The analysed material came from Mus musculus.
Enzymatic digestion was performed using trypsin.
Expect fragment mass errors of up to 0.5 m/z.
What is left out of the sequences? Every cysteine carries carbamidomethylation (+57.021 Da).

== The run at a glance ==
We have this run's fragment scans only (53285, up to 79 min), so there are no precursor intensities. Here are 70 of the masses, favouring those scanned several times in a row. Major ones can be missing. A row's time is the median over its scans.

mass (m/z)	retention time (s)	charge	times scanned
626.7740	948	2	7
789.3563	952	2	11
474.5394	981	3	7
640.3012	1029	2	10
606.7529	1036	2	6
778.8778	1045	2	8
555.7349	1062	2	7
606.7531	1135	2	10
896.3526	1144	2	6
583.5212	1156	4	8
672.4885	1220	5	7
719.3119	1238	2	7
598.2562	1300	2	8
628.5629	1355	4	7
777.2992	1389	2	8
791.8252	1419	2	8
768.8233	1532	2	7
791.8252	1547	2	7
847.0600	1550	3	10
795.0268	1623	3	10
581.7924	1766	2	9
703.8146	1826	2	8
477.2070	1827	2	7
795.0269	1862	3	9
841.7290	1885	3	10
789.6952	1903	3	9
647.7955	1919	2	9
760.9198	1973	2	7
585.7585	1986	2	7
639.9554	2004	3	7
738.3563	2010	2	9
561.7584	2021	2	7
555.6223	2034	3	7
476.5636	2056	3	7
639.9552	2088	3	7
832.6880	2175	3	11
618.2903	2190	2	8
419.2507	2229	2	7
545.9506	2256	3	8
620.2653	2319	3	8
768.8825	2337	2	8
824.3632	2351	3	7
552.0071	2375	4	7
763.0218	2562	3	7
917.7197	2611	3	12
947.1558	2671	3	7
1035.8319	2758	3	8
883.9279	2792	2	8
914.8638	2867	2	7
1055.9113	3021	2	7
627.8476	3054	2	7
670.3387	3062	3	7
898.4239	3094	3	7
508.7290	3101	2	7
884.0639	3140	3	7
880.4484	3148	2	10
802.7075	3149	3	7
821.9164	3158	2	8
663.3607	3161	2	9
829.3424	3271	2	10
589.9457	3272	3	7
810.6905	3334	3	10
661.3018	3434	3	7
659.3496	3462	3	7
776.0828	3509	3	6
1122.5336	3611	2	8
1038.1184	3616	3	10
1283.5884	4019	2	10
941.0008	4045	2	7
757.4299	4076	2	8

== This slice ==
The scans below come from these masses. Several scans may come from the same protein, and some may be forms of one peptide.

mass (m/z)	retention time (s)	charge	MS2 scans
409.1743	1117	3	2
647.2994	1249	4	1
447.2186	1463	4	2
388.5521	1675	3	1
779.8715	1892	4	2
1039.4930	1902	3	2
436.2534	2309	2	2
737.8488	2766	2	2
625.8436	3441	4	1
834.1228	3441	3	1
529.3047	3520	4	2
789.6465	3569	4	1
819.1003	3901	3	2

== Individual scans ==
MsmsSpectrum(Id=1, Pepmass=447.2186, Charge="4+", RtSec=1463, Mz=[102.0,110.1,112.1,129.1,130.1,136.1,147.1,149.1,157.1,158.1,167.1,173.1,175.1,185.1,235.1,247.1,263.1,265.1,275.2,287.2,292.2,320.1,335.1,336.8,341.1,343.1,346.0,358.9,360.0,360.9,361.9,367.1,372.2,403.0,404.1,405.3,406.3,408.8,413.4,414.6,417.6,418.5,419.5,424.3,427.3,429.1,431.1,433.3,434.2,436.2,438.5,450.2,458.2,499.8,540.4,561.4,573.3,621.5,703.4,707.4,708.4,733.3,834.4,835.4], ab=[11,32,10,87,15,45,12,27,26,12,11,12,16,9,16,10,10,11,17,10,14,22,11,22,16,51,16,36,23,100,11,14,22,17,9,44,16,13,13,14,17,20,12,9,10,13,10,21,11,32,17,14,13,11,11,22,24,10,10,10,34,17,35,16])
Suggested sequence: RYIKEYVTCHTCR
Confidence: confident
Next best: none in contention
Source protein: Eukaryotic translation initiation factor 2 subunit 2 (Eif2s2, Q99L45)
Peak assignments: 110.1: imm(H) | 129.1: a1 | 136.1: imm(Y) | 157.1: y1-H2O | 175.1: y1 | 292.2: a2 | 320.1: b2 | 335.1: y2 | 405.3: a3 | 417.6: y6 2+ | 427.3: b6 2+ | 433.3: b3 | 436.2: y3 | 561.4: b4 | 573.3: y4 | 733.3: y5 | 834.4: y6 | 835.4: y6 isotope

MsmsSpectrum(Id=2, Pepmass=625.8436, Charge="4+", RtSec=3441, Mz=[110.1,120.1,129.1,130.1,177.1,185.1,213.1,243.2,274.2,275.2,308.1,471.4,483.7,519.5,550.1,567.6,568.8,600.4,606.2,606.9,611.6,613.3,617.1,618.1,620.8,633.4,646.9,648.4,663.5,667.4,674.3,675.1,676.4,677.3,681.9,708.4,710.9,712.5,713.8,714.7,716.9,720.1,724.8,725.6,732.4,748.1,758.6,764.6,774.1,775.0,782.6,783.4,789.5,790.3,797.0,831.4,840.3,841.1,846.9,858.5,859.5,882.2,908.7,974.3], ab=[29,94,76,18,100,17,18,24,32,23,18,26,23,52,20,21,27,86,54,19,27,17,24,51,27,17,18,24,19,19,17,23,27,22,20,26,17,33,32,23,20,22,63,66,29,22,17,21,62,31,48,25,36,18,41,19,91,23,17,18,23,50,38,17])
Suggested sequence: ETIELVHTEPTNVAQLPSRIPR
Confidence: confident
Next best: none in contention
Source protein: Twinfilin-2 (Twf2, Q9Z0P5)
Peak assignments: 110.1: imm(H) | 213.1: b2-H2O | 483.7: y13 3+ or y8 2+ | 519.5: y9 2+ | 606.2: y16 3+ | 617.1: b11-H2O 2+ or y11-H2O 2+ | 667.4: b6-H2O or y12-H2O 2+ | 676.4: y12 2+ | 708.4: y6-NH3 | 724.8: y13 2+ | 725.6: y6 | 732.4: b13 2+ | 789.5: y14 2+ | 840.3: y15 2+ | 908.7: y16 2+

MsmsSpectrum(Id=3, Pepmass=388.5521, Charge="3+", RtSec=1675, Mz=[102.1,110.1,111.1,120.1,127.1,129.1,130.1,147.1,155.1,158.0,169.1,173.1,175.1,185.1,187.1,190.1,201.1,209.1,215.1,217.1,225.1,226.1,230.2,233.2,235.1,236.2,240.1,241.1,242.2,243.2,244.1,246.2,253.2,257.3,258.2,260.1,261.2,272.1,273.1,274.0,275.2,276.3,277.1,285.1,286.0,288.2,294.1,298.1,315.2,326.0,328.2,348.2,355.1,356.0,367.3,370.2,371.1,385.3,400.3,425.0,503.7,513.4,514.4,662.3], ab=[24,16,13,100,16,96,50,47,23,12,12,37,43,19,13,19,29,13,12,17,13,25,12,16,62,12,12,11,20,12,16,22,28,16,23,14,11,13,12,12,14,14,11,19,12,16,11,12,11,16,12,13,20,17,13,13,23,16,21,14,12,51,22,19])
Suggested sequence: GPLSQAPTPAPK
Confidence: confident
Next best: none in contention
Source protein: Zyxin (Zyx, Q62523)
Peak assignments: 127.1: a2 | 129.1: y1-H2O | 147.1: y1 | 155.1: b2 | 244.1: y2 | 315.2: y3 | 355.1: b4 | 513.4: y5 | 514.4: y5 isotope

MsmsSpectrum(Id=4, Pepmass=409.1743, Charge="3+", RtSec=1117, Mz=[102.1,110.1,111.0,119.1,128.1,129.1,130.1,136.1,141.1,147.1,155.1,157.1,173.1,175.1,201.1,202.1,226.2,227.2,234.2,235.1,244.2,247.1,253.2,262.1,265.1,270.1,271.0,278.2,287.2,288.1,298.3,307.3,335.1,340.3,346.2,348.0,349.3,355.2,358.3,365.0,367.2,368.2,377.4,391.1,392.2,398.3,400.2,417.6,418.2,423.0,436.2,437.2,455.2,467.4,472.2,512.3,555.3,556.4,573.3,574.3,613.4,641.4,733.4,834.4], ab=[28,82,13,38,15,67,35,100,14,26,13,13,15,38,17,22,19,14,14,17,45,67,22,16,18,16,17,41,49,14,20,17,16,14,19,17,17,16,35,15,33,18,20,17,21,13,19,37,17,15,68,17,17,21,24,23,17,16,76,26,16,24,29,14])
Relative to scan 1, the neutral mass is about 560.34 Da lighter. The peaks in common include that scan's y1, y2, y3, y4, y5, y6 and y6 2+.
Suggested sequence: EYVTCHTCR
Confidence: confident
Next best: none in contention
Source protein: Eukaryotic translation initiation factor 2 subunit 2 (Eif2s2, Q99L45)
Peak assignments: 102.1: a1 | 110.1: imm(H) | 136.1: imm(Y) | 157.1: y1-H2O | 175.1: y1 | 247.1: b4 2+ | 265.1: a2 | 287.2: y4 2+ | 335.1: y2 | 367.2: y5 2+ | 392.2: b3 | 417.6: y6 2+ | 436.2: y3 | 437.2: y3 isotope | 467.4: y7 2+ | 573.3: y4 | 574.3: y4 isotope | 733.4: y5 | 834.4: y6

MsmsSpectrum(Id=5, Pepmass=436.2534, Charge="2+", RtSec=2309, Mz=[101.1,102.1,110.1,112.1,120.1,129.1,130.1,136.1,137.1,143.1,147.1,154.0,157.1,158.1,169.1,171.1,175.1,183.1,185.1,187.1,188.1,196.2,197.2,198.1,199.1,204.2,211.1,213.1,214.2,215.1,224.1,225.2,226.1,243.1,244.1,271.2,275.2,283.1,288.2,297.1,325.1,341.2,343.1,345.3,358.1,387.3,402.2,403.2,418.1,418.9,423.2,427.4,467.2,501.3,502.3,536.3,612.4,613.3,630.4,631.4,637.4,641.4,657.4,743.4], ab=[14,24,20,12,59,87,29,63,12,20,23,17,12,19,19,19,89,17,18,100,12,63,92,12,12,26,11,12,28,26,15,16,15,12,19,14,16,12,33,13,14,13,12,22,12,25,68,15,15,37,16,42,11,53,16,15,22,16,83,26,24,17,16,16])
Suggested sequence: QIENVLR
Confidence: confident
Next best: none in contention
Source protein: Eukaryotic translation initiation factor 2 subunit 2 (Eif2s2, Q99L45)
Peak assignments: 101.1: a1 | 175.1: y1 | 214.2: a2 | 224.1: b2-H2O | 225.2: b2-NH3 | 271.2: y2-NH3 | 288.2: y2 | 343.1: a3 | 387.3: y3 | 427.4: precursor-H2O 2+ | 467.2: b4-H2O | 501.3: y4 | 502.3: y4 isotope | 612.4: y5-H2O | 630.4: y5 | 631.4: y5 isotope | 743.4: y6

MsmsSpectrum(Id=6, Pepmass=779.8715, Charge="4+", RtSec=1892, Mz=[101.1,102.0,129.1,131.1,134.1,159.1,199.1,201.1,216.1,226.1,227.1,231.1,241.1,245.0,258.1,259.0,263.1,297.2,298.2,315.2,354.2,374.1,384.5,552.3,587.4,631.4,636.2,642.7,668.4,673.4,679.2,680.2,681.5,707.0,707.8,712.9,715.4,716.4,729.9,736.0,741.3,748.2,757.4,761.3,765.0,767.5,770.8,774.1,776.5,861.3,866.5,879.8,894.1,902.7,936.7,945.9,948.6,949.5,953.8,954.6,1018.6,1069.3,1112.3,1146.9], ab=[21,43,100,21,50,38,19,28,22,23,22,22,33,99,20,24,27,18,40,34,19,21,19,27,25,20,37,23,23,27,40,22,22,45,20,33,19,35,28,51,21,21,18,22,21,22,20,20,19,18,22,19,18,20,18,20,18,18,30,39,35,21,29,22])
Suggested sequence: KWPQQVVQKKPAQETEETSSQESAEED
Confidence: confident
Next best: none in contention
Source protein: High mobility group protein HMGI-C (Hmga2, P52927)
Peak assignments: 101.1: a1 | 134.1: y1 | 159.1: imm(W) | 263.1: y2 | 297.2: b2-H2O | 298.2: b2-NH3 | 315.2: b2 | 374.1: y3-H2O | 384.5: b6 2+ | 636.2: b16 3+ | 668.4: b5 | 679.2: y6 | 680.2: y6 isotope | 712.9: b18 3+ | 767.5: b6 | 774.1: b13 2+ | 866.5: b7 | 894.1: y8 | 902.7: y24 3+ | 953.8: b16 2+ | 1112.3: b19 2+

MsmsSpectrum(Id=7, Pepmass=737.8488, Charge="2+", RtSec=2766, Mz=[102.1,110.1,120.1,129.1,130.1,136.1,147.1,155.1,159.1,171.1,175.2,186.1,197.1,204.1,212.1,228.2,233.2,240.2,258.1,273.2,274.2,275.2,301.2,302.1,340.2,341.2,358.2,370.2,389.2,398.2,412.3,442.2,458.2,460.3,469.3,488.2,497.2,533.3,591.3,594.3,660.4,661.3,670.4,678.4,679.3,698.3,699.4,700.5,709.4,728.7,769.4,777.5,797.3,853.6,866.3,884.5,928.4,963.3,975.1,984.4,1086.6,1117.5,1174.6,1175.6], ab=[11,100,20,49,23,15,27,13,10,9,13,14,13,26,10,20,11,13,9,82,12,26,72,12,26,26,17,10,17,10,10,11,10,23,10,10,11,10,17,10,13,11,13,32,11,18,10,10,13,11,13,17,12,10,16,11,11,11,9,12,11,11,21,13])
Suggested sequence: HYGPGWVSMANAGK
Confidence: confident
Next best: none in contention
Source protein: Peptidyl-prolyl cis-trans isomerase B (Ppib, P24369)
Peak assignments: 129.1: y1-H2O | 136.1: imm(Y) | 147.1: y1 | 159.1: imm(W) | 186.1: y2-H2O | 204.1: y2 | 273.2: a2 | 275.2: y3 | 301.2: b2 | 358.2: b3 | 389.2: y4 | 442.2: y5-H2O | 460.3: y5 | 591.3: y6 | 678.4: y7 | 679.3: y7 isotope | 698.3: b6 | 699.4: b6 isotope | 769.4: a7 | 777.5: y8 | 797.3: b7 | 884.5: b8 | 1086.6: b10 | 1117.5: y11 | 1174.6: y12 | 1175.6: y12 isotope

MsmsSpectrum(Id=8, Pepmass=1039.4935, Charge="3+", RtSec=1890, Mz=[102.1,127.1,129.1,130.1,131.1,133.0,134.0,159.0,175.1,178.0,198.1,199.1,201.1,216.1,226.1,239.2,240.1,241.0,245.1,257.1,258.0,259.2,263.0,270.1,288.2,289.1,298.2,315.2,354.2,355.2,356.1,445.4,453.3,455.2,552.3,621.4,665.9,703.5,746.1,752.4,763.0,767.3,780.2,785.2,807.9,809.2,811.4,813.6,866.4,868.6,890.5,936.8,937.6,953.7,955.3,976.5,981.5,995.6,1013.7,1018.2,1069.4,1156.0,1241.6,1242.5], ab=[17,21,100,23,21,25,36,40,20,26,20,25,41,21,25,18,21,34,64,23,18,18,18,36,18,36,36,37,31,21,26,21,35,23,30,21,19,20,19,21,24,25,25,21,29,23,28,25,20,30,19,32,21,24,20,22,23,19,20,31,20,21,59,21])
Same neutral mass as scan 6, in a different charge state and at about the same time. The peaks in common include scan 6's b2, b6, b7, b16 2+, y1 and y2.
Suggested sequence: KWPQQVVQKKPAQETEETSSQESAEED
Confidence: probable
Next best: none in contention
Source protein: High mobility group protein HMGI-C (Hmga2, P52927)
Peak assignments: 134.0: y1 | 159.0: imm(W) | 263.0: y2 | 315.2: b2 | 767.3: b6 | 813.6: b21 3+ | 866.4: b7 | 953.7: b16 2+ | 976.5: b8-H2O | 981.5: y9 | 1018.2: b17 2+ | 1156.0: b20 2+

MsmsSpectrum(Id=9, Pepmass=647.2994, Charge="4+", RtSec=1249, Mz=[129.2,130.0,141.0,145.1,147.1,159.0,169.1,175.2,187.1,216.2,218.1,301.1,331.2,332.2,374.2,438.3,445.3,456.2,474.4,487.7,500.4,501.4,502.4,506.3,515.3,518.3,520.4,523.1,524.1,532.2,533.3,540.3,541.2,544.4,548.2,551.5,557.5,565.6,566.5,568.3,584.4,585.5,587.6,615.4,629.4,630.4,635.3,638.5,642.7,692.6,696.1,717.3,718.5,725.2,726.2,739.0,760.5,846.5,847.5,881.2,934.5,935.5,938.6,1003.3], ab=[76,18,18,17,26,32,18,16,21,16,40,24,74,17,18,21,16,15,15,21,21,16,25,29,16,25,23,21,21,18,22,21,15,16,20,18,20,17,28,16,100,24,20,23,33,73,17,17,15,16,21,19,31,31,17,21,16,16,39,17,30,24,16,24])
Suggested sequence: unassigned

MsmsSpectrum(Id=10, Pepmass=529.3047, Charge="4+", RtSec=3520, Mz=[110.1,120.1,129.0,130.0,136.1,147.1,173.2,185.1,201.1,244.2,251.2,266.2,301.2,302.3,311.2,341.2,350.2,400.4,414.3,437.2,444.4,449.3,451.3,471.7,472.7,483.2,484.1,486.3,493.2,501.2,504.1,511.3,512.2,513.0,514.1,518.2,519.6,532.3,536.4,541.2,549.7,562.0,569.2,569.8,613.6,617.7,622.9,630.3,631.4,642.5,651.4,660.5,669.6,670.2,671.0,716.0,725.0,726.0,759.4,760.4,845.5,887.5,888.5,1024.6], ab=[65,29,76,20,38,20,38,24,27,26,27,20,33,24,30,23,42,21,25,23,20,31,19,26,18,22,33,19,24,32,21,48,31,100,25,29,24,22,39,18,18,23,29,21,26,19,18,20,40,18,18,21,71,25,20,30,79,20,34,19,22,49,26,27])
Suggested sequence: VLHVSLQSLLHKEESLGPK
Confidence: confident
Next best: none in contention
Source protein: Exosome complex exonuclease RRP42 (Exosc7, Q9D0M0)
Peak assignments: 110.1: imm(H) | 129.0: y1-H2O | 147.1: y1 | 185.1: a2 | 244.2: y2 | 251.2: y5 2+ | 301.2: y3 | 350.2: b3 | 414.3: y4 | 444.4: y8 2+ | 449.3: b4 | 501.2: y5 | 513.0: y9 2+ | 536.4: b5 | 569.2: y10 2+ | 630.3: y6 | 631.4: b6-H2O | 669.6: y12 2+ | 759.4: y7 | 887.5: y8 | 888.5: y8 isotope | 1024.6: y9

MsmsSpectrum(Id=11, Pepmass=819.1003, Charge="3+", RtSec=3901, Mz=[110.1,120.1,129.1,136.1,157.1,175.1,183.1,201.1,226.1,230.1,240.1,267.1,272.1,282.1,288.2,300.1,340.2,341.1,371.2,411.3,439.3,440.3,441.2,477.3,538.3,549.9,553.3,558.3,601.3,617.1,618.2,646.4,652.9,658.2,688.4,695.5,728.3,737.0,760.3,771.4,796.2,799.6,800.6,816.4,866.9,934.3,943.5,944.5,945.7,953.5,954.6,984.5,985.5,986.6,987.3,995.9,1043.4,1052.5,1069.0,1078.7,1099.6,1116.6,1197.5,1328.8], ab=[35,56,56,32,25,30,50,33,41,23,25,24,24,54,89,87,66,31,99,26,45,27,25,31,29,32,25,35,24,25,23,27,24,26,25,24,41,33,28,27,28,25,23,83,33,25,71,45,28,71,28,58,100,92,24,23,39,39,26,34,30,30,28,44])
Suggested sequence: [Acetyl]-ASVALSEAEKVYIVHGVQEDLR
Confidence: confident
Next best: none in contention
Source protein: Exosome complex exonuclease RRP42 (Exosc7, Q9D0M0)
Peak assignments: 110.1: imm(H) | 136.1: imm(Y) | 157.1: y1-H2O | 175.1: y1 | 183.1: b2-H2O | 201.1: b2 | 272.1: a3 | 282.1: b3-H2O | 288.2: y2 | 300.1: b3 | 371.2: b4 | 553.3: b6-H2O | 658.2: y17 3+ | 771.4: b8 | 816.4: y7 | 953.5: y8 | 954.6: y8 isotope | 1043.4: y18 2+ | 1052.5: y9 | 1078.7: y19 2+ | 1328.8: y11

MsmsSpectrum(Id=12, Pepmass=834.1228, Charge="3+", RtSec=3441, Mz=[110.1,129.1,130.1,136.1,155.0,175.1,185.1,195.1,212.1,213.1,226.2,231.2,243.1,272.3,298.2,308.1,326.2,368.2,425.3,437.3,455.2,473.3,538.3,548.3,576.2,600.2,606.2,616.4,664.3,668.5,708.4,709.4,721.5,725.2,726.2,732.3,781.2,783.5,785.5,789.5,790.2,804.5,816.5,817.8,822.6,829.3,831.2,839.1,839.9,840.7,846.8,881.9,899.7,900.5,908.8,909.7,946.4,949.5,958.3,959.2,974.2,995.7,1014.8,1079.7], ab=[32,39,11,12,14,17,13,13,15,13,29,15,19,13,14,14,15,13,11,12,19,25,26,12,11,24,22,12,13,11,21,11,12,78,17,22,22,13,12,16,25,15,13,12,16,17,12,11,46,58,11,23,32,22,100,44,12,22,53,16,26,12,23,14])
Same neutral mass as scan 2, in a different charge state and at about the same time. Shared peaks include that scan's b13 2+, y13 2+, y14 2+, y15 2+, y16 2+ and y16 3+.
Suggested sequence: ETIELVHTEPTNVAQLPSRIPR
Confidence: probable
Next best: none in contention
Source protein: Twinfilin-2 (Twf2, Q9Z0P5)
Peak assignments: 110.1: imm(H) | 175.1: y1 | 231.2: b2 | 272.3: y2 | 326.2: b3-H2O | 368.2: y3-NH3 | 455.2: b4-H2O | 473.3: b4 | 606.2: y16 3+ | 708.4: y6-NH3 | 709.4: y6-NH3 isotope | 725.2: y13 2+ | 732.3: b13 2+ | 789.5: y14 2+ | 822.6: b7 | 839.9: y15 2+ | 899.7: y16-H2O 2+ | 908.8: y16 2+ | 958.3: y17 2+ | 1014.8: y18 2+

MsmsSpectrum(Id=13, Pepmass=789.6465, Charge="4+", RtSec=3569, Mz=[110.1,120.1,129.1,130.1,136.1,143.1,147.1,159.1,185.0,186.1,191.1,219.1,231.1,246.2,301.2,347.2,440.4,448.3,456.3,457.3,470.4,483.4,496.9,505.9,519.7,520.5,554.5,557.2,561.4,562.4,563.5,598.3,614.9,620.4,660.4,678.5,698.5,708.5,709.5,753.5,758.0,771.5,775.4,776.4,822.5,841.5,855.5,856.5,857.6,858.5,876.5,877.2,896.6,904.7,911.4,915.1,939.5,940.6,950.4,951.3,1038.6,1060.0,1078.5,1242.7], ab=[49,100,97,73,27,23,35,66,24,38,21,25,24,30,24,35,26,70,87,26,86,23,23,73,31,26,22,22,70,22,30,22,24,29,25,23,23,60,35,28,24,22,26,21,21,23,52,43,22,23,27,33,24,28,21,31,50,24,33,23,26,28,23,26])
Suggested sequence: LKHYGPGWVSMANAGKDTN[Deamidated]GSQFFITTVK
Confidence: probable
Next best: none in contention
Source protein: Peptidyl-prolyl cis-trans isomerase B (Ppib, P24369)
Peak assignments: 110.1: imm(H) | 120.1: imm(F) | 129.1: y1-H2O | 136.1: imm(Y) | 147.1: y1 | 159.1: imm(W) | 246.2: y2 | 347.2: y3 | 448.3: y4 | 470.4: b8 2+ | 561.4: y5 | 562.4: y5 isotope | 563.5: b10 2+ | 678.5: b6-H2O | 708.5: y6 | 709.5: y6 isotope | 753.5: b7 | 822.5: y15 2+ | 855.5: y7 | 915.1: y17 2+ | 939.5: b8 | 940.6: b8 isotope | 950.4: y18 2+ | 1038.6: b9 | 1242.7: y11

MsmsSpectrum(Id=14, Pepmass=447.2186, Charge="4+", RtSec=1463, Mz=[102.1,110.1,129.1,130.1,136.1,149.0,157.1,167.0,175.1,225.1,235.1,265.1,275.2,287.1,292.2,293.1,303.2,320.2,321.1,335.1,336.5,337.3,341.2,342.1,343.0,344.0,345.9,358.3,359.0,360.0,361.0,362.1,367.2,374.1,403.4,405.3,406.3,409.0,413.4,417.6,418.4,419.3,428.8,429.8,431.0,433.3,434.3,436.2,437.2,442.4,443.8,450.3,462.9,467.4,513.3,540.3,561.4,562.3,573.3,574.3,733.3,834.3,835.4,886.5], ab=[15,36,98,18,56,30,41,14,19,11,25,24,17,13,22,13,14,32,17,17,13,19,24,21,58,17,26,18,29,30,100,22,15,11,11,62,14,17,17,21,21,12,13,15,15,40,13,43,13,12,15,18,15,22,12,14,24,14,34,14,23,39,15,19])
The same precursor as scan 1 and at about the same time. Recurring here: that scan's b4, y1, y2, y3, y4, y5, y6 and y6 2+.
Suggested sequence: RYIKEYVTCHTCR
Confidence: confident
Next best: none in contention
Source protein: Eukaryotic translation initiation factor 2 subunit 2 (Eif2s2, Q99L45)
Peak assignments: 110.1: imm(H) | 129.1: a1 | 136.1: imm(Y) | 157.1: y1-H2O | 175.1: y1 | 292.2: a2 | 303.2: b2-NH3 | 320.2: b2 | 335.1: y2 | 367.2: y5 2+ | 405.3: a3 | 417.6: y6 2+ | 433.3: b3 | 434.3: b3 isotope | 436.2: y3 | 437.2: y3 isotope | 467.4: y7 2+ | 561.4: b4 | 573.3: y4 | 574.3: y4 isotope | 733.3: y5 | 834.3: y6 | 835.4: y6 isotope

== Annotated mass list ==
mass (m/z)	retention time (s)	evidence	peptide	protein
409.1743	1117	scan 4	EYVTCHTCR	Eif2s2
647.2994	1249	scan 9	unlabelled	-
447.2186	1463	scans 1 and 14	RYIKEYVTCHTCR	Eif2s2
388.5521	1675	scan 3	GPLSQAPTPAPK	Zyx
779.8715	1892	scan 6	KWPQQVVQKKPAQETEETSSQESAEED	Hmga2
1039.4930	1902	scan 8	KWPQQVVQKKPAQETEETSSQESAEED	Hmga2
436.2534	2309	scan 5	QIENVLR	Eif2s2
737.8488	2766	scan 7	HYGPGWVSMANAGK	Ppib
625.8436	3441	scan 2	ETIELVHTEPTNVAQLPSRIPR	Twf2
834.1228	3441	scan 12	ETIELVHTEPTNVAQLPSRIPR	Twf2
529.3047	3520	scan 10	VLHVSLQSLLHKEESLGPK	Exosc7
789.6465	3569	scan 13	LKHYGPGWVSMANAGKDTN[Deamidated]GSQFFITTVK	Ppib
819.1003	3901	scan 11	[Acetyl]-ASVALSEAEKVYIVHGVQEDLR	Exosc7

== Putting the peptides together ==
- Scans 1, 4, 5 and 14: 3 peptides of Eukaryotic translation initiation factor 2 subunit 2 (Eif2s2, Q99L45). These scans cover residues 264-283 of its 331 residues.
- Scans 7 and 13: 2 peptides of Peptidyl-prolyl cis-trans isomerase B (Ppib, P24369). These scans cover residues 130-158 of its 216 residues.
- Scans 10 and 11: 2 peptides of Exosome complex exonuclease RRP42 (Exosc7, Q9D0M0). These scans cover residues 2-23 and 265-283 of its 291 residues.